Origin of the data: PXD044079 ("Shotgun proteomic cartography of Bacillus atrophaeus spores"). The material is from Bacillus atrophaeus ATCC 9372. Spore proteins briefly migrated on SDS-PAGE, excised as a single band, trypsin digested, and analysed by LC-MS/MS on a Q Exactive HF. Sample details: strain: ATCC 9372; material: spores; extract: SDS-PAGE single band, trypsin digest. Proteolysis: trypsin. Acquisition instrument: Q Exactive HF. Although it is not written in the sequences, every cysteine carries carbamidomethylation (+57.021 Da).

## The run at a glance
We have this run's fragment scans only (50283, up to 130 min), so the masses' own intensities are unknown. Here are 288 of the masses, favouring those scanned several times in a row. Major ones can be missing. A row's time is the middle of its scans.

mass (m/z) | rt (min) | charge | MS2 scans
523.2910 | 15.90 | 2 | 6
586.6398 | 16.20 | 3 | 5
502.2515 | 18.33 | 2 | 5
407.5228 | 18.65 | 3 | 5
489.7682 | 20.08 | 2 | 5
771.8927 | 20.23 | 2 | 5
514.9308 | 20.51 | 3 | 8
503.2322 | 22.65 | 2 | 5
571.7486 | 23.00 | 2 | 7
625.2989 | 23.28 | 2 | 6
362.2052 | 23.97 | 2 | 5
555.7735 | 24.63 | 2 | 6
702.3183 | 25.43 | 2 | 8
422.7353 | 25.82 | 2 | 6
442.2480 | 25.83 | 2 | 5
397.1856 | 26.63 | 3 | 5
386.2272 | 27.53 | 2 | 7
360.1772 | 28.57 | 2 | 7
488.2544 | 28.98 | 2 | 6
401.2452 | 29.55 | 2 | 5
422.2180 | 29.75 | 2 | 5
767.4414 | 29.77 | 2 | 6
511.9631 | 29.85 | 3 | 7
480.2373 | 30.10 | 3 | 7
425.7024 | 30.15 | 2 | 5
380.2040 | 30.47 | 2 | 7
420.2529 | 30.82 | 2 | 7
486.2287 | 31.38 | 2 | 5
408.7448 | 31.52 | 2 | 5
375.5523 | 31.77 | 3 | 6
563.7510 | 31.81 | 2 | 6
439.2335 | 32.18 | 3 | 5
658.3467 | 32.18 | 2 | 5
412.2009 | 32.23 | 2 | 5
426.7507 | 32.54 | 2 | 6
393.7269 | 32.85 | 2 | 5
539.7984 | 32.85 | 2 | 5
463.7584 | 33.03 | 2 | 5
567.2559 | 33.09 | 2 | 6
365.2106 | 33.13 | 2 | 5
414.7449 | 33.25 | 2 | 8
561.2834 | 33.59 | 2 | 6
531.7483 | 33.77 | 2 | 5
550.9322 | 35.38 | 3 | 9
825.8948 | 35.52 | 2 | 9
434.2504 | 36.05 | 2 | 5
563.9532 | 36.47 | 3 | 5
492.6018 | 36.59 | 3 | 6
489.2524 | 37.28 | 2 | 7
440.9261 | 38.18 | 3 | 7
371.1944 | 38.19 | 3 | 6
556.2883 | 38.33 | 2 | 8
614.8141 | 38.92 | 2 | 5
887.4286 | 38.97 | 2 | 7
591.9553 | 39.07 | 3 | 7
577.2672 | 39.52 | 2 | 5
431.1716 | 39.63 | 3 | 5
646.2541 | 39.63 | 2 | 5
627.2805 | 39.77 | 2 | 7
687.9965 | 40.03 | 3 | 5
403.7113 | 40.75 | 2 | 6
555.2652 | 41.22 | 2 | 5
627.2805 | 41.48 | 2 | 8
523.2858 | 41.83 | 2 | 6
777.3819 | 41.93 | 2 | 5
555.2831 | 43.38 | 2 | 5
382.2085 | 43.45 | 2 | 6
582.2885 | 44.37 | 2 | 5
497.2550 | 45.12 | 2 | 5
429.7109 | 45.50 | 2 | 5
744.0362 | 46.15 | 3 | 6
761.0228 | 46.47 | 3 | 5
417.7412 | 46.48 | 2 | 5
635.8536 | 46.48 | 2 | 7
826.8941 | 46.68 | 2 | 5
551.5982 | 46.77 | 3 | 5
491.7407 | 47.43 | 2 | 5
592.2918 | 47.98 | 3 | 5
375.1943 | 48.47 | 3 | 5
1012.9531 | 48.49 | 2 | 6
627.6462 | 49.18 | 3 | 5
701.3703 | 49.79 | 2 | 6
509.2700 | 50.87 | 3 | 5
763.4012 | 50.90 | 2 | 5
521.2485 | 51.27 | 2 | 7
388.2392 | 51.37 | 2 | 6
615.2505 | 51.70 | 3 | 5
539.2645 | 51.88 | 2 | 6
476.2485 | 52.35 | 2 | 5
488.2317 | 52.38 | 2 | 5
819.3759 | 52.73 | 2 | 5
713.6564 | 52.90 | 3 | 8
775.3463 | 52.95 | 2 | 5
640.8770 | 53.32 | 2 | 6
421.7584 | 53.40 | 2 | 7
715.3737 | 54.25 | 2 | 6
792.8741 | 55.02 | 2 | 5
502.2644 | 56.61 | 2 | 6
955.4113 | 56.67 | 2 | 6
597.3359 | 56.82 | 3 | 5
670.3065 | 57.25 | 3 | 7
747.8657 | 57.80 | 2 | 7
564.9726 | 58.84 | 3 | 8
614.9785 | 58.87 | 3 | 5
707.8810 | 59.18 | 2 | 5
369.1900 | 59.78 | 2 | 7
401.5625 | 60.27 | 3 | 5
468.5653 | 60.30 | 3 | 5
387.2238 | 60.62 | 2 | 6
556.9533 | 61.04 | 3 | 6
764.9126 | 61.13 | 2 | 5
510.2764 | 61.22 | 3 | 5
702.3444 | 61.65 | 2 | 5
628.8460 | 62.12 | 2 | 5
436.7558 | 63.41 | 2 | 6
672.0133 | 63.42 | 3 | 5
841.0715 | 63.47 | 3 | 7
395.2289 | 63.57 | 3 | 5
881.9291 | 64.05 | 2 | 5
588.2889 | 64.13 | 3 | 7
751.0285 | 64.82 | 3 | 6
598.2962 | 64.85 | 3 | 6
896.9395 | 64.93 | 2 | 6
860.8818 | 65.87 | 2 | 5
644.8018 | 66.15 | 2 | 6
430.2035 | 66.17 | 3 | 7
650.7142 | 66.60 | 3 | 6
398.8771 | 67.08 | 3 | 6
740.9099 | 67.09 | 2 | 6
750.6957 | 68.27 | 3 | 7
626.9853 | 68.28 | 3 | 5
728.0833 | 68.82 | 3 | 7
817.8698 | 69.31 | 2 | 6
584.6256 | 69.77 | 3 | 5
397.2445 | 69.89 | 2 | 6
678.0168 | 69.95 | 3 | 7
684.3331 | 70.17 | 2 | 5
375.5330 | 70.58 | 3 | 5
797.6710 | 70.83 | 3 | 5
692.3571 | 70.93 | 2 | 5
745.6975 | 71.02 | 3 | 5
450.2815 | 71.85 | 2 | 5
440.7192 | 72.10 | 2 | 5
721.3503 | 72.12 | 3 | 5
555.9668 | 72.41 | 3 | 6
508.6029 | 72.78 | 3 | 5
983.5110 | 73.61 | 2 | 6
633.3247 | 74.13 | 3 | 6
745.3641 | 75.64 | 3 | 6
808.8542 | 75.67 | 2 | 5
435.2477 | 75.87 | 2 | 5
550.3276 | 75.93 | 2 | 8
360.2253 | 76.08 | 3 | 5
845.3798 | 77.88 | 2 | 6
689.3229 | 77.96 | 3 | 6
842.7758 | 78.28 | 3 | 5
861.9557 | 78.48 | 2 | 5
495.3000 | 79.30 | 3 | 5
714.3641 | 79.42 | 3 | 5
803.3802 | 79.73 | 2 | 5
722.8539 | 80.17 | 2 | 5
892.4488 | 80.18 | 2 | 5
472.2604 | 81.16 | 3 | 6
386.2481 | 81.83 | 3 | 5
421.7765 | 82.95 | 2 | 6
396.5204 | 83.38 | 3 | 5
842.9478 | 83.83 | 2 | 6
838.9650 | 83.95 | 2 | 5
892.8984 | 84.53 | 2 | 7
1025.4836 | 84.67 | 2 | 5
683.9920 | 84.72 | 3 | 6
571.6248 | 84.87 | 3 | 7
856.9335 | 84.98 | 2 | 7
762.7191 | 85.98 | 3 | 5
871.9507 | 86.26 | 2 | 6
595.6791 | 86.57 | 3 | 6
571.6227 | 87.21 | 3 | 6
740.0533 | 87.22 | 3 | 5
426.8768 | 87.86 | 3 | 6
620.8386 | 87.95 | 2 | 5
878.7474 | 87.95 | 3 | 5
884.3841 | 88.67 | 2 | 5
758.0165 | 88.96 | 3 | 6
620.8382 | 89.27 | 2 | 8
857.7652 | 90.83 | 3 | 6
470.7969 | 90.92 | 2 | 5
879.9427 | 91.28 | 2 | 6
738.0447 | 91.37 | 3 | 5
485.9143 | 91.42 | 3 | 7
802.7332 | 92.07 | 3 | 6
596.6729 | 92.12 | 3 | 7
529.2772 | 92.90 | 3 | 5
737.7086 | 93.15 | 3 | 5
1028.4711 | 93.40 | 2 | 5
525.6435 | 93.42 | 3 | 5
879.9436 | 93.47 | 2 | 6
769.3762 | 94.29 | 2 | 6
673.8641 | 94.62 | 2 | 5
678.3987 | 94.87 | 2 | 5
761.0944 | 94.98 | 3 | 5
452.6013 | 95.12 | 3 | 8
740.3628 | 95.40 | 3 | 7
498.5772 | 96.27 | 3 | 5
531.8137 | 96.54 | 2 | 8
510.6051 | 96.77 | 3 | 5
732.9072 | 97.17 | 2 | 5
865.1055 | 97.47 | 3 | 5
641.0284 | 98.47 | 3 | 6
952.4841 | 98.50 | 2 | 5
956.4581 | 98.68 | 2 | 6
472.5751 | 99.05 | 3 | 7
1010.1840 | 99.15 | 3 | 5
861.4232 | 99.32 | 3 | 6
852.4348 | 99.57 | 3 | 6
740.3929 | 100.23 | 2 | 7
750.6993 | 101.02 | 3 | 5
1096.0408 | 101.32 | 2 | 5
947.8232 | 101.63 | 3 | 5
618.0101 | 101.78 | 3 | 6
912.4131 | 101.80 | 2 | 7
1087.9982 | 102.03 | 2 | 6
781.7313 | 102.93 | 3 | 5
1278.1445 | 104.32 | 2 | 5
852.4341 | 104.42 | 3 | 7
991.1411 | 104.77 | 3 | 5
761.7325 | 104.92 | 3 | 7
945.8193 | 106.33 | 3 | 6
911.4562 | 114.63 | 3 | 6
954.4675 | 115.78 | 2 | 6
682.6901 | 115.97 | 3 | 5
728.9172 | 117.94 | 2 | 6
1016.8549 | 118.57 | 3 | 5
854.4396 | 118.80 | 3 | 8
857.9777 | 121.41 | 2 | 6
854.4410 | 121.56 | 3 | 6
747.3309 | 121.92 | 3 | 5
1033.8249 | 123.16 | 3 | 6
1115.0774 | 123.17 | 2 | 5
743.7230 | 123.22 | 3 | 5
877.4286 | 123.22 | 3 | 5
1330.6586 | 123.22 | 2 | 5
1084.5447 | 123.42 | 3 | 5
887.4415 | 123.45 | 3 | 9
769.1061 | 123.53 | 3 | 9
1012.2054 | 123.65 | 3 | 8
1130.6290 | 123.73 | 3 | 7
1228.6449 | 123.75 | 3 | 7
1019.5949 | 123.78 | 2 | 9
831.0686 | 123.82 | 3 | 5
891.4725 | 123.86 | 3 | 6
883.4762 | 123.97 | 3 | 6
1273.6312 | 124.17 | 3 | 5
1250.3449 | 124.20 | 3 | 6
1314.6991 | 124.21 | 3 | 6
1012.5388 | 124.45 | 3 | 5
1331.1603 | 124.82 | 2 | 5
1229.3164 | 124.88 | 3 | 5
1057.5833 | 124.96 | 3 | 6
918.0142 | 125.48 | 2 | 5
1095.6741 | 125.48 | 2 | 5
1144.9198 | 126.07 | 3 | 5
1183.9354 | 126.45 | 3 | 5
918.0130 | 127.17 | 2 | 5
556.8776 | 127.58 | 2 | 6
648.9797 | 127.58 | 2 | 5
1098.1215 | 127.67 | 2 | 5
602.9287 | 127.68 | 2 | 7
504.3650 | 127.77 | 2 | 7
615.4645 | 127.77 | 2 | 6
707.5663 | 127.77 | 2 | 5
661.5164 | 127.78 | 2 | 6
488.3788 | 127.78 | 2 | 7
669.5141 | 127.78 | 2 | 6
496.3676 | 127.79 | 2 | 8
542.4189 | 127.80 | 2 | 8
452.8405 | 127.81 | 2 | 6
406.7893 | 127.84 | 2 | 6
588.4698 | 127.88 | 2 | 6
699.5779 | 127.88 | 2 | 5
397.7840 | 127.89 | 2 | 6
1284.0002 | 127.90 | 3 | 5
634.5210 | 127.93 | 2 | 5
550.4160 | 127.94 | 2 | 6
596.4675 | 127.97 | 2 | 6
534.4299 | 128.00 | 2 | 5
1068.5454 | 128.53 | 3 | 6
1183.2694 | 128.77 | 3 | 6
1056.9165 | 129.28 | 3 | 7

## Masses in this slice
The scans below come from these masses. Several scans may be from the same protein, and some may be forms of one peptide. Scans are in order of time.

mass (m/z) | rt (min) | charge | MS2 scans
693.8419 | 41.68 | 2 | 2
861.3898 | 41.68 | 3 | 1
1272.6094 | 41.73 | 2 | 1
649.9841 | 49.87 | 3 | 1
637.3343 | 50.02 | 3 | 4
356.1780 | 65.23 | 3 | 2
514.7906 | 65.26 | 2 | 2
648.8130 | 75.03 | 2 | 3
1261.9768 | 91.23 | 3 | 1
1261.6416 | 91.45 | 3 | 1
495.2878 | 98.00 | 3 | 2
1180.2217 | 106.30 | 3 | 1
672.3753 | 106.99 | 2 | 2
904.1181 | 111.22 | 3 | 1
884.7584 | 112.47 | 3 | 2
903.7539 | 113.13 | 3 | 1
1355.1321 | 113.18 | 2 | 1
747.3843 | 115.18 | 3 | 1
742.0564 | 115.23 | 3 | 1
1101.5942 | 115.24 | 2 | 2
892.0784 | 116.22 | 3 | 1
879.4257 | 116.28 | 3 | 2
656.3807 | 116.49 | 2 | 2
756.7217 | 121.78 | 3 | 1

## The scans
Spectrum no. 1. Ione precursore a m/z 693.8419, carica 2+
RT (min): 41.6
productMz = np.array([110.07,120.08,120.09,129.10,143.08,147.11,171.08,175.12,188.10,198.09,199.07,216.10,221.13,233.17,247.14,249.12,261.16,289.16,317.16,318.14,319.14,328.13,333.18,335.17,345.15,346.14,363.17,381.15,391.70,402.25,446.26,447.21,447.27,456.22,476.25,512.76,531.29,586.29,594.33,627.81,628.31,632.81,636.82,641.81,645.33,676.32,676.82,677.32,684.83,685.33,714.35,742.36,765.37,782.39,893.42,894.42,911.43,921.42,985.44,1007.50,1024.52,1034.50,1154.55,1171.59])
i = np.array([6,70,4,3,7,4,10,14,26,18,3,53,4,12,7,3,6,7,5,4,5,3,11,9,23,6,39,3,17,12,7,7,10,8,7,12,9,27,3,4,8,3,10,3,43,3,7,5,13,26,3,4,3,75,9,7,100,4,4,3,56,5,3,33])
Candidate: NTFIEHNEINR (confidence 0.99)
From: Ribonuclease J (rnj, A0ABM5LVU7)
Marked peaks:
immonium H 110.07
immonium F 120.08
y1 175.12
a2 188.10
b2-H2O 198.09
b2-NH3 199.07
b2 216.10
internal-TF-CO 221.13
internal-FI-CO 233.17
internal-TF 249.12
internal-FI 261.16
y2 289.16
a3 335.17
b3-H2O 345.15
b3-NH3 346.14
b3 363.17
internal-EHN 381.15
y6^2 391.70
y3 402.25
y7-H2O^2 447.21
y7^2 456.22
b4 476.25
y8^2 512.76
y4 531.29
y9^2 586.29
y10-H2O^2 627.81
y10^2 636.82
y5 645.33
prec-H2O^2 684.83
prec-NH3^2 685.33
a6 714.35
b6 742.36
y6-NH3 765.37
y6 782.39
y7-H2O 893.42
y7 911.43
b8 985.44
y8-NH3 1007.50
y8 1024.52
y9-NH3 1154.55
y9 1171.59

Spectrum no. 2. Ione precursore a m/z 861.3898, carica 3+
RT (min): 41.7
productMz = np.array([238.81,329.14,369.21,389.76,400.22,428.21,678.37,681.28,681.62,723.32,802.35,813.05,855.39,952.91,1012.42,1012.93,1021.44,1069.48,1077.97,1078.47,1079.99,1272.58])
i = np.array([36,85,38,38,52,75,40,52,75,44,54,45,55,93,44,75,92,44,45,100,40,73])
Candidate: AGAEVIHGSLSDIHTSGHGGQEEQK and a calcium ion in place of two protons (+37.947 Da), position not fixed by the fragments (confidence 0.40) / another sequence or form (confidence 0.60)
From: Ribonuclease J (rnj, A0ABM5LVU7), if the peptide is right
Marked peaks:
b4 329.14
a5 400.22
b5 428.21
b7 678.37
y13^2 723.32
prec-H2O^3 855.39
y18^2 952.91
y19-H2O^2 1012.42
y19-NH3^2 1012.93
y19^2 1021.44
y20-NH3^2 1069.48
y20^2 1077.97
y20^2 13C 1078.47

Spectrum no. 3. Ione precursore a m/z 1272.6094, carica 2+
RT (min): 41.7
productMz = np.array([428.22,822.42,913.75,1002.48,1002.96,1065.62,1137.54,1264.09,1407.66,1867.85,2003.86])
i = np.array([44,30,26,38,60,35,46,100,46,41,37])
Candidate: AGAEVIHGSLSDIHTSGHGGQEEQK (confidence 0.60) / another sequence or form (confidence 0.40)
From: Ribonuclease J (rnj, A0ABM5LVU7), if the peptide is right
Marked peaks:
b5 428.22
b9 822.42
y19^2 1002.48
b12 1137.54
prec-NH3^2 1264.09
y13 1407.66

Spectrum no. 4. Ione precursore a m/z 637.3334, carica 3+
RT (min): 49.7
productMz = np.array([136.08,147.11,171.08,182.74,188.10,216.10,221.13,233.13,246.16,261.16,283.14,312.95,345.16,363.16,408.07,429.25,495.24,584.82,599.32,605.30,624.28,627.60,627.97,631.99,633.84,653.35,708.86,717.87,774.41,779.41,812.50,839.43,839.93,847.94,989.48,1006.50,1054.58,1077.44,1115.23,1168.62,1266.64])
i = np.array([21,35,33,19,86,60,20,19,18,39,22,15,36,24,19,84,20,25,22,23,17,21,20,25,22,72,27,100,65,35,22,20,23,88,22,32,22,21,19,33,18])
Compared with scan 1, this peptide measures about 523.31 Da heavier. The peaks in common include scan 1's b2 and b3. Shifted by that mass, divided by the ion's charge: that scan's y5 to 1168.62 (y10 here), y6^2 to 653.35 (y11^2 here), y7^2 to 717.87 (y12^2 here), y8^2 to 774.41 (y13^2 here), y9^2 to 847.94 (y14^2 here).
Candidate: NTFIEHNEINRIPANK (confidence 0.99)
From: Ribonuclease J (rnj, A0ABM5LVU7)
Marked peaks:
y1 147.11
a2 188.10
b2 216.10
y2 261.16
internal-PAN 283.14
b3-H2O 345.16
b3 363.16
y4 429.25
y10^2 584.82
y15^3 599.32
b5 605.30
y11^2 653.35
y12-H2O^2 708.86
y12^2 717.87
y13^2 774.41
y14-NH3^2 839.43
y14-NH3^2 13C 839.93
y14^2 847.94
y10 1168.62

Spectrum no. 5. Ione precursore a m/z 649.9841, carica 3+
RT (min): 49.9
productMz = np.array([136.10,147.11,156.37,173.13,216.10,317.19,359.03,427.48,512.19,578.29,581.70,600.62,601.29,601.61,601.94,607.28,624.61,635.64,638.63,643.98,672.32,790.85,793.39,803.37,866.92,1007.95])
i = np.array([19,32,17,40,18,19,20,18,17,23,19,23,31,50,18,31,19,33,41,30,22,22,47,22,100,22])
Candidate: NTFIEHNEINRIPANK with a calcium ion in place of two protons (+37.947 Da) (unlocalised) (confidence 0.40) / another sequence or form (confidence 0.60)
From: Ribonuclease J (rnj, A0ABM5LVU7), if the peptide is right
Marked peaks:
y1 147.11
b2 216.10
b8^2 512.19
prec-H2O^3 643.98
y11^2 672.32
y13^2 793.39
y14^2 866.92

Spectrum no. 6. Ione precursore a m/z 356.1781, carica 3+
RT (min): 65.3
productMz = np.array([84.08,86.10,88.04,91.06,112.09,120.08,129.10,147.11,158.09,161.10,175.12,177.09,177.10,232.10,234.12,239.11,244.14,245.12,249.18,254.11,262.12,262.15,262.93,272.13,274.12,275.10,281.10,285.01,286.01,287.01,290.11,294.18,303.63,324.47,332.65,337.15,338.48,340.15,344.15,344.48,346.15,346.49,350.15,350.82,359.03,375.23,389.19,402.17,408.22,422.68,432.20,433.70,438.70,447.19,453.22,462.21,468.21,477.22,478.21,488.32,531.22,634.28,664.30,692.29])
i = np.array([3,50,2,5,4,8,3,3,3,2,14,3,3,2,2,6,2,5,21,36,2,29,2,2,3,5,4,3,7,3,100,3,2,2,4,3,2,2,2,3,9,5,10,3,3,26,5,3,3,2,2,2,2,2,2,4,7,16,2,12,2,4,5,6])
Candidate: ISAGPDLISR plus a calcium ion in place of two protons (+37.947 Da), site not determined (confidence 0.90)
From: Ribonuclease J (rnj, A0ABM5LVU7)
Marked peaks:
immonium L/I 86.10
immonium R-NH3 112.09
y1-NH3 158.09
y1 175.12
y2-H2O 244.14
y2-NH3 245.12
y2 262.15
y3 375.23
b5-H2O 408.22
y8^2 433.70
y9-H2O^2 468.21
y9^2 477.22
y4 488.32
a7 664.30
b7 692.29

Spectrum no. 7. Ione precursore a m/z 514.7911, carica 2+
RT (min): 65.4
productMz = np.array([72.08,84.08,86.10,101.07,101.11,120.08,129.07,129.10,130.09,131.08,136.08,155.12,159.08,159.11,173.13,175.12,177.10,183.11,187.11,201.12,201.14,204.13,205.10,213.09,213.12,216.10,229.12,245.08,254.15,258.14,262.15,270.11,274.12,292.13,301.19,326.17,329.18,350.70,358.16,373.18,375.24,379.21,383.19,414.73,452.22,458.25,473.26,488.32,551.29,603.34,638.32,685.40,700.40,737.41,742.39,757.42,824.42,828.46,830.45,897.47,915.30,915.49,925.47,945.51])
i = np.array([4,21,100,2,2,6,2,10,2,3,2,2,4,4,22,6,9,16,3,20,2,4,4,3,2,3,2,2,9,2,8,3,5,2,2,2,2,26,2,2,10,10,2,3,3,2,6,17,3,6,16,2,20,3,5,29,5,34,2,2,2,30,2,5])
Against scan 6, this peptide measures about 37.94 Da lighter. Recurring here: scan 6's y1, y2, y3 and y4. Moved by the same mass, divided by the ion's charge: scan 6's y8^2 to 414.73, y9^2 to 458.25.
Candidate: ISAGPDLISR (confidence 0.99)
From: Ribonuclease J (rnj, A0ABM5LVU7)
Marked peaks:
immonium L/I 86.10
internal-AG-CO 101.07
internal-AG 129.07
internal-SA-CO 131.08
internal-SA 159.08
a2 173.13
y1 175.12
b2-H2O 183.11
b2 201.12
internal-PD 213.09
internal-SAG 216.10
internal-DL 229.12
b3-H2O 254.15
y2 262.15
internal-GPD 270.11
a4 301.19
internal-PDL 326.17
b4 329.18
y6^2 350.70
y3 375.24
y7^2 379.21
internal-GPDL 383.19
y8^2 414.73
y9^2 458.25
y4 488.32
y5 603.34
y6 700.40
y7 757.42
y8 828.46
y9-H2O 897.47
y9 915.49

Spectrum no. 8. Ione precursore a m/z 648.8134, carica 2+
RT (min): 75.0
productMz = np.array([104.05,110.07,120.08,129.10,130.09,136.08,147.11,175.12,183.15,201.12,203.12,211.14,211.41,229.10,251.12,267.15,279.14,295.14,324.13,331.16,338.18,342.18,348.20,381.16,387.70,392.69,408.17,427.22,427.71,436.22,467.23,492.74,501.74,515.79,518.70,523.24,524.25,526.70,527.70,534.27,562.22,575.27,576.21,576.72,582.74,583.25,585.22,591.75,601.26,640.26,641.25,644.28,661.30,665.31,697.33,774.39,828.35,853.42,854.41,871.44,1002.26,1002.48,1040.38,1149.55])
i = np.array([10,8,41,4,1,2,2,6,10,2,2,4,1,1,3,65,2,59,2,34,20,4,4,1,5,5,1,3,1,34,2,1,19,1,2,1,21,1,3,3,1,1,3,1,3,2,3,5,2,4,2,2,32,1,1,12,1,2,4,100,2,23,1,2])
Candidate: FFMPIHGEYR (confidence 0.99)
From: Ribonuclease J (rnj, A0ABM5LVU7)
Marked peaks:
immonium M 104.05
immonium H 110.07
immonium F 120.08
immonium Y 136.08
y1 175.12
internal-PI-CO 183.15
internal-PI 211.14
internal-MP 229.10
a2 267.15
b2 295.14
internal-HGE 324.13
y5^2 331.16
y2 338.18
internal-MPI 342.18
internal-PIH 348.20
y6^2 387.70
b3-H2O 408.17
y7-H2O^2 427.22
y7-NH3^2 427.71
y7^2 436.22
y3 467.23
y8-H2O^2 492.74
y8^2 501.74
b4 523.24
y4 524.25
internal-PIHGE 534.27
y9^2 575.27
y5-NH3 644.28
y5 661.30
internal-PIHGEY 697.33
y6 774.39
y7-NH3 854.41
y7 871.44
y8 1002.48
y9 1149.55

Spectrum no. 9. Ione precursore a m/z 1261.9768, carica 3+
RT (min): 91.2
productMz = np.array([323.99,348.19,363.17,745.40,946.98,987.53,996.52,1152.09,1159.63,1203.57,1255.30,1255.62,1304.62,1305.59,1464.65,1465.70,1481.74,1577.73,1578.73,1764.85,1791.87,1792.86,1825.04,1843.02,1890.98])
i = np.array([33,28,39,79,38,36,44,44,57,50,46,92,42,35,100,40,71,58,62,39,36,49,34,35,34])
Candidate: NTFIEHNEINRIPAN(deam)KVTILCTGSQGEPMAALSR isolated at M+1 (confidence 0.50) / NTFIEHNEINRIPANKVTILCTGSQGEPMAALSR isolated at M+2 (confidence 0.20) / NTFIEHN(deam)EINRIPANKVTILCTGSQGEPMAALSR isolated at M+1 (confidence 0.10) / NTFIEHNEIN(deam)RIPANKVTILCTGSQGEPMAALSR isolated at M+1 (confidence 0.10)
A deamidated peptide is hard to tell from a heavier isotope of the unmodified one.
From: Ribonuclease J (rnj, A0ABM5LVU7)
Marked peaks, assuming the first:
y7 745.40
b16^2 946.98
b17^2 996.52
y12 1203.57
prec-H2O^3 1255.62
y13 1304.62
y14 1464.65
b12 1481.74
y15 1577.73
y15 13C 1578.73
b15 1764.85
y17 1791.87
y17 13C 1792.86

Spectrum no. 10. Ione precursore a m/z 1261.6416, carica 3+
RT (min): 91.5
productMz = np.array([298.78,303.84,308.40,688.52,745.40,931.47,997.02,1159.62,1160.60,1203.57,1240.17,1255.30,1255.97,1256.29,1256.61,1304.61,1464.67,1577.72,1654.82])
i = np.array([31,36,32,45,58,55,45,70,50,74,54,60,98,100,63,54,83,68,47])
Candidate: NTFIEHNEINRIPANKVTILCTGSQGEPMAALSR isolated at M+1 (confidence 0.55) / another sequence or form (confidence 0.45)
From: Ribonuclease J (rnj, A0ABM5LVU7), if the peptide is right
Marked peaks:
y7 745.40
y9 931.47
b20^2 1159.62
y12 1203.57
prec-H2O^3 1255.30
y13 1304.61
y14 1464.67
y15 1577.72

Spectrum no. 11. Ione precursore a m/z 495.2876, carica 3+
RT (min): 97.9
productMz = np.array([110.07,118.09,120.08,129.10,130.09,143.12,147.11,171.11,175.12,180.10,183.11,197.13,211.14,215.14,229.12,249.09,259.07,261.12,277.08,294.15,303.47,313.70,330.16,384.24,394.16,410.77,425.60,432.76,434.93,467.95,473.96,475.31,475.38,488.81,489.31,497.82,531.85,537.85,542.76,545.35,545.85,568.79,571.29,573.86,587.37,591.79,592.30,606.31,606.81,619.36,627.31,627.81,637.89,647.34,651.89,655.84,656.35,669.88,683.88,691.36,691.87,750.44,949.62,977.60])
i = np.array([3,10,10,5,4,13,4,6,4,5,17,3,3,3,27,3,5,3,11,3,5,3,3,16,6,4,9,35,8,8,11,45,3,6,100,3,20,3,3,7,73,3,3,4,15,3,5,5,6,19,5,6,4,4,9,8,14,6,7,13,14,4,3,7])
Candidate: RRPMILPIIM(ox)EV (confidence 0.99)
From: Ribonuclease J (rnj, A0ABM5LVU7)
Marked peaks:
y1 118.09
internal-LP 211.14
y2-H2O 229.12
internal-M(ox)E-CO 249.09
internal-M(ox)E-H2O 259.07
internal-IM(ox) 261.12
internal-M(ox)E 277.08
y3-CH4SO 330.16
b6^2 384.24
y3 394.16
b7^2 432.76
prec-CH4SO^3 473.96
b8^2 489.31
b9^2 545.85
b10^2 619.36
b11^2 683.88
b6-NH3 750.44
b8 977.60

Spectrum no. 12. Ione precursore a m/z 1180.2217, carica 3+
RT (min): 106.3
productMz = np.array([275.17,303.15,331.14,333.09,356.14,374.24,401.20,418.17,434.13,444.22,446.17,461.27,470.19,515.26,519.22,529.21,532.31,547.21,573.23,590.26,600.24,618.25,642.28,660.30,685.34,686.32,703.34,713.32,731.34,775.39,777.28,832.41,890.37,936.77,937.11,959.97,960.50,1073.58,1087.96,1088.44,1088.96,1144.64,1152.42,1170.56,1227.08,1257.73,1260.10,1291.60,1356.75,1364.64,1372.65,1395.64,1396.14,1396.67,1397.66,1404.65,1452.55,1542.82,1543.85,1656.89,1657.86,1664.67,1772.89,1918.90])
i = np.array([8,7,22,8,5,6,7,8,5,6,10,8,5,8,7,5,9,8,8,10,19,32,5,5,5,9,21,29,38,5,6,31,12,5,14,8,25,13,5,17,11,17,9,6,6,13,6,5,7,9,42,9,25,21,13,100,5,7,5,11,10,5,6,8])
Candidate: LATDCGIPEENCFIM(ox)DNGEVLALKGNEASVAGK (confidence 0.99)
From: Ribonuclease J (rnj, A0ABM5LVU7)
Marked peaks:
y3 275.17
internal-CGI 331.14
internal-DCG 333.09
internal-PEE 356.14
y4 374.24
b4 401.20
internal-TDCG 434.13
internal-DCGI 446.17
y5 461.27
internal-PEEN 470.19
y6 532.31
a6 590.26
b6-H2O 600.24
b6 618.25
a7 703.34
b7-H2O 713.32
b7 731.34
y8 775.39
internal-PEENCF 777.28
y9 832.41
y19^2 959.97
y10 960.50
y11 1073.58
y12 1144.64
y23^2 1227.08
y13 1257.73
y24^2 1291.60
y26-H2O^2 1395.64
y26-NH3^2 1396.14
y26^2 1404.65
y17 1656.89

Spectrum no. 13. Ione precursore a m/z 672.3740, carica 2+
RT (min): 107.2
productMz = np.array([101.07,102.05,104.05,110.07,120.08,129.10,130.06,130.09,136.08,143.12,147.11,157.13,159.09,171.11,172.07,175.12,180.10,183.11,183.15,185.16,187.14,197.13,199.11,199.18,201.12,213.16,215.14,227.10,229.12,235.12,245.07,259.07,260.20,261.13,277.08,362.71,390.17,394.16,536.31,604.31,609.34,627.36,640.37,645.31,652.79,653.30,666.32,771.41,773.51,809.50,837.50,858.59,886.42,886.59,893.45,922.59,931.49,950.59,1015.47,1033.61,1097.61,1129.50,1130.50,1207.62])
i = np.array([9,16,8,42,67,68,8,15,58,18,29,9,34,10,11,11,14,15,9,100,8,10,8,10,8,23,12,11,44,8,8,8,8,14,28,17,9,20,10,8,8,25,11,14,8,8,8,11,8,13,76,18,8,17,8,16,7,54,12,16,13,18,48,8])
Relative to scan 11, this peptide measures about 140.11 Da lighter. Shared peaks include that scan's y3. Moved by the same mass, divided by the ion's charge: scan 11's b7^2 to 362.71 (b6^2 here), b8 to 837.50 (b7 here).
Candidate: RPM(ox)ILPIIM(ox)EV (confidence 0.95)
From: Ribonuclease J (rnj, A0ABM5LVU7)
Marked peaks:
immonium E 102.05
immonium M 104.05
y2-H2O 229.12
b6^2 362.71
internal-IM(ox)E 390.17
y3 394.16
b5 627.36
b7-CH4SO 773.51
a7 809.50
b7 837.50
a8 922.59
b8 950.59
b9-CH4SO 1033.61
b9 1097.61

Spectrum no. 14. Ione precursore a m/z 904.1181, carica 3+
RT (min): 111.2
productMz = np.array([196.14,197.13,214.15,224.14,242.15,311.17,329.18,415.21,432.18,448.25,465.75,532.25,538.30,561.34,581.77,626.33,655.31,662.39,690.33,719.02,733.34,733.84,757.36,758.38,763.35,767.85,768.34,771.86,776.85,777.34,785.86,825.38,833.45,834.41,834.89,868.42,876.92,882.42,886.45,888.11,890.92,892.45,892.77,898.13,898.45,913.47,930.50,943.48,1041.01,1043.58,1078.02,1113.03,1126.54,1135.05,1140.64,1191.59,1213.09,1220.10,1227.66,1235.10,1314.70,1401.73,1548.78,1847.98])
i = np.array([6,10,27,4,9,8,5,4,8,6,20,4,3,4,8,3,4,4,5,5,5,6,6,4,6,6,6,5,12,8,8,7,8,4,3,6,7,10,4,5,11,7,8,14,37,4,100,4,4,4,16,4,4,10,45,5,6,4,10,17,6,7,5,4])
Candidate: QISINPGDTVVFSSSPIPGNTISVSR and a calcium ion in place of two protons (+37.947 Da), position not fixed by the fragments (confidence 0.90)
From: Ribonuclease J (rnj, A0ABM5LVU7)
Marked peaks:
a2 214.15
b2-H2O 224.14
b2 242.15
b3-H2O 311.17
b3 329.18
y4 448.25
y9^2 465.75
b5-H2O 538.30
y5 561.34
y6 662.39
y8 833.45
prec-H2O^3 898.13
prec-NH3^3 898.45
y9-NH3 913.47
y9 930.50
y10 1043.58
y21^2 1078.02
y22-NH3^2 1126.54
y22^2 1135.05
y11 1140.64
y23^2 1191.59
y12 1227.66
y24^2 1235.10
y13 1314.70
y14 1401.73
y15 1548.78
y18 1847.98

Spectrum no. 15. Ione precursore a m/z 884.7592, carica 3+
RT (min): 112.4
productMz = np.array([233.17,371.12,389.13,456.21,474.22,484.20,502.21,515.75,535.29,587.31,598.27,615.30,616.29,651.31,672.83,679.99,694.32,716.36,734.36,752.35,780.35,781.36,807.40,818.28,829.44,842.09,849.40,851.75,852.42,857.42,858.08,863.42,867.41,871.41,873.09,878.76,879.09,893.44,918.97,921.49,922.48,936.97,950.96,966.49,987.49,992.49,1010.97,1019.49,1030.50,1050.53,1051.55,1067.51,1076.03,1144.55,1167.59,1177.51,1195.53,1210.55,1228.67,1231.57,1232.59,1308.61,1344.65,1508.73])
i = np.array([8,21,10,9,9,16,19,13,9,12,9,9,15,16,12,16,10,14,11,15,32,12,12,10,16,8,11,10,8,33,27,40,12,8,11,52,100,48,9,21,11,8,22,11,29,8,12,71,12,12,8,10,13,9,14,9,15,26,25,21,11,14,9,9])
Candidate: ESGDLIHDAQELISNHLETVM(ox)ER (confidence 0.99)
From: Ribonuclease J (rnj, A0ABM5LVU7)
Marked peaks:
b4-H2O 371.12
b4 389.13
a5 474.22
b5-H2O 484.20
b5 502.21
y8^2 515.75
b11^2 598.27
b6 615.30
y10^2 616.29
y5 651.31
y11^2 672.83
y6-CH4SO 716.36
b7 752.35
y6 780.35
y7-CH4SO 829.44
y14-NH3^2 849.40
prec-CH4SO^3 863.42
b16-H2O^2 871.41
prec-H2O^3 878.76
prec-NH3^3 879.09
y7 893.44
b17^2 936.97
y16^2 950.96
y17-CH4SO^2 987.49
b18-H2O^2 992.49
y17-NH3^2 1010.97
y17^2 1019.49
y8 1030.50
y18-NH3^2 1067.51
y18^2 1076.03
y9 1144.55
b11-H2O 1177.51
b11 1195.53
y10 1231.57
b12 1308.61
y11 1344.65
b14 1508.73

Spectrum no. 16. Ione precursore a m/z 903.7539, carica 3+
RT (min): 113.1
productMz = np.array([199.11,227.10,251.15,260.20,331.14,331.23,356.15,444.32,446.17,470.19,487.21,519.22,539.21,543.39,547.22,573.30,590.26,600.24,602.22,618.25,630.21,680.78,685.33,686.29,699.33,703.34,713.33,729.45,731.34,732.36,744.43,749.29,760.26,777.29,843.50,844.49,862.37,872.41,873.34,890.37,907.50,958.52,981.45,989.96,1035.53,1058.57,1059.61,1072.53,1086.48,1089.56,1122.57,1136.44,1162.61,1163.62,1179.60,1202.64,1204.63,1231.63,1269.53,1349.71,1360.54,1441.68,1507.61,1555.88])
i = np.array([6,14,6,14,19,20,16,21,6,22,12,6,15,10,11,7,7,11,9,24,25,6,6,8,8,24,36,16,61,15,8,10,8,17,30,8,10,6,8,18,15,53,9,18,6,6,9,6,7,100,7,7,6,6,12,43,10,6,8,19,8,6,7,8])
Compared with scan 12, this peptide measures about 829.40 Da lighter. Shared peaks include that scan's b6 and b7. Moved by the same mass, divided by the ion's charge: that scan's y26^2 to 989.96 (y17^2 here).
Candidate: LATDCGIPEENCFIMDNGEVLALK (confidence 0.99)
From: Ribonuclease J (rnj, A0ABM5LVU7)
Marked peaks:
internal-PE-CO 199.11
internal-PE 227.10
y2 260.20
internal-CGI 331.14
y3 331.23
internal-PEE 356.15
y4 444.32
internal-DCGI 446.17
internal-PEEN 470.19
y5 543.39
a6 590.26
b6-H2O 600.24
b6 618.25
a7 703.34
b7-H2O 713.33
y7 729.45
b7 731.34
internal-PEENCF 777.29
y8 843.50
y9 958.52
y17-NH3^2 981.45
y17^2 989.96
y10-NH3 1072.53
b10 1086.48
y10 1089.56
y11 1202.64
y12 1349.71
b12 1360.54
b13 1507.61

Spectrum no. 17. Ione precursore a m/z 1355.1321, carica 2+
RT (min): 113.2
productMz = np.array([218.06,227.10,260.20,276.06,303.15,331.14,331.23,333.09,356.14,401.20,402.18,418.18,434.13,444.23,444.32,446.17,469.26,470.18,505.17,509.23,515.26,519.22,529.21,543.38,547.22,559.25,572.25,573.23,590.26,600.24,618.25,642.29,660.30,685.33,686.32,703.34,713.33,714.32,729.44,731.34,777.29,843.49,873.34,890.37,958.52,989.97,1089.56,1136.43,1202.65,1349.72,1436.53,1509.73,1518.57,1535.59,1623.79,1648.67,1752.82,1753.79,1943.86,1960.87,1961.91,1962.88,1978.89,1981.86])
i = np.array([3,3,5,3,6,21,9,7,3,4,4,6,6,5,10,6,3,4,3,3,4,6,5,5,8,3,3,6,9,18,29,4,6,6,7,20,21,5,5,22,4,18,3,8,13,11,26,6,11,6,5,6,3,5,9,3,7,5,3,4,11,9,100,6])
Same neutral mass as scan 16, at another charge and at about the same time. Shared peaks include that scan's y5, y7, y8, y9, y10, y11, y12 and y17^2.
Candidate: LATDCGIPEENCFIMDNGEVLALK (confidence 0.99)
From: Ribonuclease J (rnj, A0ABM5LVU7)
Marked peaks:
internal-CG 218.06
internal-PE 227.10
y2 260.20
internal-DC 276.06
internal-CGI 331.14
y3 331.23
internal-DCG 333.09
internal-PEE 356.14
b4 401.20
internal-TDCG 434.13
y4 444.32
internal-DCGI 446.17
internal-PEEN 470.18
y5 543.38
a6 590.26
b6-H2O 600.24
b6 618.25
a7 703.34
b7-H2O 713.33
y7 729.44
b7 731.34
internal-PEENCF 777.29
y8 843.49
y9 958.52
y17^2 989.97
y10 1089.56
y11 1202.65
y12 1349.72
y13 1509.73
y14 1623.79
y15 1752.82
y17-NH3 1961.91
y17 1978.89

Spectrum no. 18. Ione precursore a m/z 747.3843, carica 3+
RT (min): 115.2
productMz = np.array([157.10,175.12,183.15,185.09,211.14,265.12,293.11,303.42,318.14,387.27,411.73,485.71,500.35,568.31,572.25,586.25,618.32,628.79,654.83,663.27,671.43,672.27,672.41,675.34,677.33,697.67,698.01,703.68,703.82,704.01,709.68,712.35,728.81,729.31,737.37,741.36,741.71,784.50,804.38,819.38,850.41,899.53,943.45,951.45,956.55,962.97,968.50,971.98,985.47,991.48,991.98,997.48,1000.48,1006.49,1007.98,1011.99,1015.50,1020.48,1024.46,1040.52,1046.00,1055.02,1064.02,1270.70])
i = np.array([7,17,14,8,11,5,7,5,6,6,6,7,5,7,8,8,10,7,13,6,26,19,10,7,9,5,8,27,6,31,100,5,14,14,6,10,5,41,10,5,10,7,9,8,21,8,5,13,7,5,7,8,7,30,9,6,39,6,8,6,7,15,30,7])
Candidate: IPSGSVYIDGSGIGDIGNIVLR + a potassium ion in place of a proton (+37.956 Da) (site open) (confidence 0.90)
From: Ribonuclease J (rnj, A0ABM5LVU7)
Marked peaks:
y1 175.12
a2 183.15
b2 211.14
y3 387.27
y4 500.35
y6 671.43
y20^3 677.33
y21^3 709.68
y14^2 712.35
prec-H2O^3 741.36
prec-NH3^3 741.71
y7 784.50
y16^2 850.41
y8 899.53
y18^2 943.45
y9 956.55
y19-H2O^2 962.97
y19^2 971.98
y20-H2O^2 1006.49
y20^2 1015.50
y21-H2O^2 1055.02
y21^2 1064.02
y13 1270.70

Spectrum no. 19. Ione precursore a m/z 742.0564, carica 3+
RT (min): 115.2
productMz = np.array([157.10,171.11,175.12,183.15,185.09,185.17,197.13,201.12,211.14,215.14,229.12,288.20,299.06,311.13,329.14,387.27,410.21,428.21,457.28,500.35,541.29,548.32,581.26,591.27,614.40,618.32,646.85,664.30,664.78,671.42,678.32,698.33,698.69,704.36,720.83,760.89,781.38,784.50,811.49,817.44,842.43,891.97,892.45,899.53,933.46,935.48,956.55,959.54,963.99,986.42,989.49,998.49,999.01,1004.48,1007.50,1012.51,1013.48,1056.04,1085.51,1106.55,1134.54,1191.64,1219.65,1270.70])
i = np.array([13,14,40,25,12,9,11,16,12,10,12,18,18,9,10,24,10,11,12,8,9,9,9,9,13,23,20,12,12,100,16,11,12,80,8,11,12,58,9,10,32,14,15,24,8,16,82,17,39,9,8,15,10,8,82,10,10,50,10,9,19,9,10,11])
Against scan 18, the neutral mass is about 15.98 Da lighter. Recurring here: that scan's y1, y3, y4, y6, y7, y8, y9 and y13. Moved by the same mass, divided by the ion's charge: that scan's y16^2 to 842.43, y18^2 to 935.48, y19^2 to 963.99, y20^2 to 1007.50, y21^2 to 1056.04.
Candidate: IPSGSVYIDGSGIGDIGNIVLR + a sodium ion in place of a proton (+21.982 Da) (site open) (confidence 0.90)
From: Ribonuclease J (rnj, A0ABM5LVU7)
Marked peaks:
internal-PS-CO 157.10
internal-GI 171.11
y1 175.12
a2 183.15
internal-PS 185.09
internal-DI-CO 201.12
b2 211.14
internal-DI 229.12
y2 288.20
internal-PSGS 329.14
y3 387.27
internal-PSGSV 428.21
y4 500.35
b6 541.29
internal-PSGSVY 591.27
y5 614.40
y6 671.42
b7 704.36
y15^2 760.89
y7 784.50
b8 817.44
y16^2 842.43
y17^2 891.97
y8 899.53
y18^2 935.48
y9 956.55
y19^2 963.99
y20-NH3^2 999.01
y20^2 1007.50
y21^2 1056.04
y13 1270.70

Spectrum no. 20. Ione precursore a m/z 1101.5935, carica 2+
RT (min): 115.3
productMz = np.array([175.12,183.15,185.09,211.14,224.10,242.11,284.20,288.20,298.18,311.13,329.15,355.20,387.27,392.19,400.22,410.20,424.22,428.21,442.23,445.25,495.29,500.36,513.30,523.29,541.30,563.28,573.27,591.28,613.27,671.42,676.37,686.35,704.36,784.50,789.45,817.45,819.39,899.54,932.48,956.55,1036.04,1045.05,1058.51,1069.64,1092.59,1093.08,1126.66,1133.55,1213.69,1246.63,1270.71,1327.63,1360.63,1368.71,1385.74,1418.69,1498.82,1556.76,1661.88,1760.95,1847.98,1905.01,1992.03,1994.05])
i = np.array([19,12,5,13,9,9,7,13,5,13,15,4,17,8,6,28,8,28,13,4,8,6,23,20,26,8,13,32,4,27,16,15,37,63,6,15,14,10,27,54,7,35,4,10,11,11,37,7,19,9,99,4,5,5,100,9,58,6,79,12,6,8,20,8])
Relative to scan 19, the neutral mass is about 21.97 Da lighter. Shared peaks include scan 19's y1, y2, y3, y4, y6, y7, y9 and y13. Shifted by that mass, divided by the ion's charge: scan 19's y21^2 to 1045.05.
Candidate: IPSGSVYIDGSGIGDIGNIVLR (confidence 0.99)
From: Ribonuclease J (rnj, A0ABM5LVU7)
Marked peaks:
y1 175.12
a2 183.15
internal-PS 185.09
b2 211.14
internal-PSG-H2O 224.10
internal-PSG 242.11
y2 288.20
b3 298.18
internal-PSGS 329.15
b4 355.20
y3 387.27
b5-H2O 424.22
internal-PSGSV 428.21
b5 442.23
y4 500.36
a6 513.30
b6-H2O 523.29
b6 541.30
internal-PSGSVY 591.28
y6 671.42
a7 676.37
b7-H2O 686.35
b7 704.36
y7 784.50
a8 789.45
b8 817.45
b9 932.48
y9 956.55
y21-H2O^2 1036.04
y21^2 1045.05
b11-H2O 1058.51
y10 1069.64
prec-H2O^2 1092.59
prec-NH3^2 1093.08
y11 1126.66
b12 1133.55
y12 1213.69
b13 1246.63
y13 1270.71
y14-NH3 1368.71
y14 1385.74
b15 1418.69
y15 1498.82
y16 1661.88
y17 1760.95
y18 1847.98
y19 1905.01
y20 1992.03

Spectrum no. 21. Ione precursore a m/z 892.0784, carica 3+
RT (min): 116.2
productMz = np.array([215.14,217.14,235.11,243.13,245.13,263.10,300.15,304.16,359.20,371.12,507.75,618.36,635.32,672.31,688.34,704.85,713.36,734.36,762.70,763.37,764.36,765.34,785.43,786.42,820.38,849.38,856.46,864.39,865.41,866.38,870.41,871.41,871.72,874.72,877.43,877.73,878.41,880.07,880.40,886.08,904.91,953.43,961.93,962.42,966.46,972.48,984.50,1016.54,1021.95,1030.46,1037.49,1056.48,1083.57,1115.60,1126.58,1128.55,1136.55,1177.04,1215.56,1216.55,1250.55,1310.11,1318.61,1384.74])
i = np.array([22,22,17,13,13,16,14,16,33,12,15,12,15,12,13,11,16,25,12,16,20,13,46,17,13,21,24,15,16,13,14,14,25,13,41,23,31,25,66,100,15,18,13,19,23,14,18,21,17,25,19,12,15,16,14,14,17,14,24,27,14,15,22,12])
Candidate: ESGDLIHDAQELISNHLETVMER, carrying a potassium ion in place of a proton (+37.956 Da) at an undetermined site (confidence 0.40) / another sequence or form (confidence 0.60)
From: Ribonuclease J (rnj, A0ABM5LVU7), if the peptide is right
Marked peaks:
y2 304.16
b4-H2O 371.12
y8^2 507.75
y5 635.32
b7-H2O 734.36
y6 764.36
b14-NH3^2 765.34
y7 877.43
prec-H2O^3 886.08
y16-NH3^2 953.43
y16^2 961.93
y17-NH3^2 1021.95
y17^2 1030.46
y9 1128.55
b21-H2O^2 1177.04
y10 1215.56
b22^2 1250.55

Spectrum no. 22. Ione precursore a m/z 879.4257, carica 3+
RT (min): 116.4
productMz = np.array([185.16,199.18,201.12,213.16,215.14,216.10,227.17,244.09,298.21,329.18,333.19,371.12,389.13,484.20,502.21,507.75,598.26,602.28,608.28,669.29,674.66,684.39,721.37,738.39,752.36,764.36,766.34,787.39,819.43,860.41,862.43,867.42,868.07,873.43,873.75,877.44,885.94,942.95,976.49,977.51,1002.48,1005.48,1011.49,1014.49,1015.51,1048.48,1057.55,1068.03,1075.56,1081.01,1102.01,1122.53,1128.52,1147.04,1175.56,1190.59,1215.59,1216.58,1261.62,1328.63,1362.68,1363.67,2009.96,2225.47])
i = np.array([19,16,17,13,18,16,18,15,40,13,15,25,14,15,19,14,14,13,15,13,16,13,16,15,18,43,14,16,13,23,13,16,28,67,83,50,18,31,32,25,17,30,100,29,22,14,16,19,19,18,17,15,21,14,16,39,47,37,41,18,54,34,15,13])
Compared with scan 15, the neutral mass is about 16.00 Da lighter. Shared peaks include that scan's b4, b5, b7 and b11^2. Moved by the same mass, divided by the ion's charge: scan 15's y6 to 764.36, y7 to 877.44, y8 to 1014.49, y8^2 to 507.75, y10 to 1215.59.
Candidate: ESGDLIHDAQELISNHLETVMER (confidence 0.90)
From: Ribonuclease J (rnj, A0ABM5LVU7)
Marked peaks:
internal-LI-CO 199.18
internal-IS 201.12
internal-LI 227.17
b4-H2O 371.12
b4 389.13
b5-H2O 484.20
b5 502.21
y8^2 507.75
b11^2 598.26
y10^2 608.28
y12^2 721.37
b7 752.36
y6 764.36
y7-NH3 860.41
prec-H2O^3 873.43
prec-NH3^3 873.75
y7 877.44
y16^2 942.95
y17-H2O^2 1002.48
y17^2 1011.49
y8 1014.49
b10-H2O 1048.48
y18^2 1068.03
y9 1128.52
y10 1215.59
y11 1328.63

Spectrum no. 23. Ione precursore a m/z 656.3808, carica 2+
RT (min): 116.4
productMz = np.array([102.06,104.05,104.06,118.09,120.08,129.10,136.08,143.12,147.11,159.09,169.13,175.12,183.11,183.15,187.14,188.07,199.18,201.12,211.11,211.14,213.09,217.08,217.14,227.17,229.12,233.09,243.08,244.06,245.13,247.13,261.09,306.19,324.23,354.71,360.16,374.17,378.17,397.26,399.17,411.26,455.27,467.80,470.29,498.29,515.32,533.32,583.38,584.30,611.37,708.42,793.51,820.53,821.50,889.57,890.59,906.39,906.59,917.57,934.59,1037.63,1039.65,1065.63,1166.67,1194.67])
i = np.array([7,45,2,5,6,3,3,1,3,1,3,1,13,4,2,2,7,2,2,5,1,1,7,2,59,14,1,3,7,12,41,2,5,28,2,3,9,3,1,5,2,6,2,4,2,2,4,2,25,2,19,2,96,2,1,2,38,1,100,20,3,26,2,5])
Candidate: RPMILPIIMEV (confidence 0.99)
From: Ribonuclease J (rnj, A0ABM5LVU7)
Marked peaks:
immonium E 102.06
immonium M 104.05
y1 118.09
internal-LP-CO 183.15
internal-IL-CO 199.18
internal-LP 211.14
internal-MI-CO 217.14
internal-IL 227.17
y2-H2O 229.12
internal-ME-CO 233.09
internal-ME-H2O 243.08
internal-MI 245.13
y2 247.13
internal-ME 261.09
b5^2 306.19
internal-ILP 324.23
b6^2 354.71
y3-H2O 360.16
internal-IME 374.17
y3 378.17
b7^2 411.26
internal-PMIL 455.27
b8^2 467.80
a4 470.29
b4 498.29
b9^2 533.32
a5 583.38
b5 611.37
b6 708.42
a7 793.51
b7 821.50
a8 906.59
b8-NH3 917.57
b8 934.59
a9 1037.63
b9 1065.63
a10 1166.67
b10 1194.67

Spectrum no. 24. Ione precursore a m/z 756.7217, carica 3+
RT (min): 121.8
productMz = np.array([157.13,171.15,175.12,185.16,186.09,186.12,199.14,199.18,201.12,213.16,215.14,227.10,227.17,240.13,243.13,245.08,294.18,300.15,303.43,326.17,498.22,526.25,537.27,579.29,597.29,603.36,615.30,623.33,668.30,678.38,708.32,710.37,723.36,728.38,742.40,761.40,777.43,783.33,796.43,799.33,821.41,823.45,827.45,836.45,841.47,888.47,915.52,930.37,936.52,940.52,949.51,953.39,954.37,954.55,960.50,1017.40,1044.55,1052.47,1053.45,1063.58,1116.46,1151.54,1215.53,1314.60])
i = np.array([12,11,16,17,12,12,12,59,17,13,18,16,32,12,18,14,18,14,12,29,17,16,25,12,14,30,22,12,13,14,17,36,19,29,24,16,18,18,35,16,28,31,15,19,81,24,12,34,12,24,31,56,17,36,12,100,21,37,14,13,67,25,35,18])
Candidate: ILSEEGLVIVVVSM(ox)DMNEFK (confidence 0.90) / ILSEEGLVIVVVSMDM(ox)NEFK (confidence 0.05)
These differ only in where the modification sits.
From: Ribonuclease J (rnj, A0ABM5LVU7)
Marked peaks, assuming the first:
a2 199.18
b2 227.17
y2 294.18
internal-EGL 300.15
y4 537.27
y5 668.30
b7 742.40
y6 783.33
b8-H2O 823.45
b8 841.47
y7 930.37
y8-CH4SO 953.39
b9 954.55
y8 1017.40
y9-CH4SO 1052.47
y9 1116.46
y10-CH4SO 1151.54
y10 1215.53
y11 1314.60

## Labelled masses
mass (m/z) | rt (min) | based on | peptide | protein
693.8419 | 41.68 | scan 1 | NTFIEHNEINR | rnj
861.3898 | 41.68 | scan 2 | AGAEVIHGSLSDIHTSGHGGQEEQK with a calcium ion in place of two protons (+37.947 Da); the site is not settled (only a guess) | rnj, if the peptide is right
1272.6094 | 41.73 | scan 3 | AGAEVIHGSLSDIHTSGHGGQEEQK (uncertain) | rnj, if the peptide is right
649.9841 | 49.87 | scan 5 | NTFIEHNEINRIPANK + a calcium ion in place of two protons (+37.947 Da) (site open) (only a guess) | rnj, if the peptide is right
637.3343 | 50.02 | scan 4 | NTFIEHNEINRIPANK | rnj
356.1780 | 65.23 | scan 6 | ISAGPDLISR plus a calcium ion in place of two protons (+37.947 Da), site not determined | rnj
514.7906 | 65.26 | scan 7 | ISAGPDLISR | rnj
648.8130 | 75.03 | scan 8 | FFMPIHGEYR | rnj
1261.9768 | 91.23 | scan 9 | NTFIEHNEINRIPAN(deam)KVTILCTGSQGEPMAALSR isolated at M+1 (uncertain) | rnj
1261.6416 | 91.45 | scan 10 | NTFIEHNEINRIPANKVTILCTGSQGEPMAALSR isolated at M+1 (uncertain) | rnj, if the peptide is right
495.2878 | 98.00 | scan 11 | RRPMILPIIM(ox)EV | rnj
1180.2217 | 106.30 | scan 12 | LATDCGIPEENCFIM(ox)DNGEVLALKGNEASVAGK | rnj
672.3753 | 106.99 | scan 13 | RPM(ox)ILPIIM(ox)EV | rnj
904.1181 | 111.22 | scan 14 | QISINPGDTVVFSSSPIPGNTISVSR plus a calcium ion in place of two protons (+37.947 Da), site not determined | rnj
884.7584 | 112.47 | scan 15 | ESGDLIHDAQELISNHLETVM(ox)ER | rnj
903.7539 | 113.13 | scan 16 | LATDCGIPEENCFIMDNGEVLALK | rnj
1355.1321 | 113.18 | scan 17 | LATDCGIPEENCFIMDNGEVLALK | rnj
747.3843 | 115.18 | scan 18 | IPSGSVYIDGSGIGDIGNIVLR with a potassium ion in place of a proton (+37.956 Da) (unlocalised) | rnj
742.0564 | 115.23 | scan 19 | IPSGSVYIDGSGIGDIGNIVLR and a sodium ion in place of a proton (+21.982 Da), position not fixed by the fragments | rnj
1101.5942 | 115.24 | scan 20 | IPSGSVYIDGSGIGDIGNIVLR | rnj
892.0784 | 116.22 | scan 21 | ESGDLIHDAQELISNHLETVMER and a potassium ion in place of a proton (+37.956 Da), position not fixed by the fragments (only a guess) | rnj, if the peptide is right
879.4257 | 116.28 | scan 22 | ESGDLIHDAQELISNHLETVMER | rnj
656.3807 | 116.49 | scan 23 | RPMILPIIMEV | rnj
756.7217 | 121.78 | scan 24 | ILSEEGLVIVVVSM(ox)DMNEFK (site uncertain) | rnj

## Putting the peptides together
- Scans 1, 4, 6, 7, 8, 9, 11, 12, 13, 14, 15, 16, 17, 18, 19, 20, 22, 23 and 24: 13 peptides of Ribonuclease J (rnj, A0ABM5LVU7). These scans cover residues 277-310, 318-343, 385-394, 402-456, 460-489, 496-518 and 544-555 of its 555 residues. Scans 2, 3, 5, 10 and 21 may belong here too.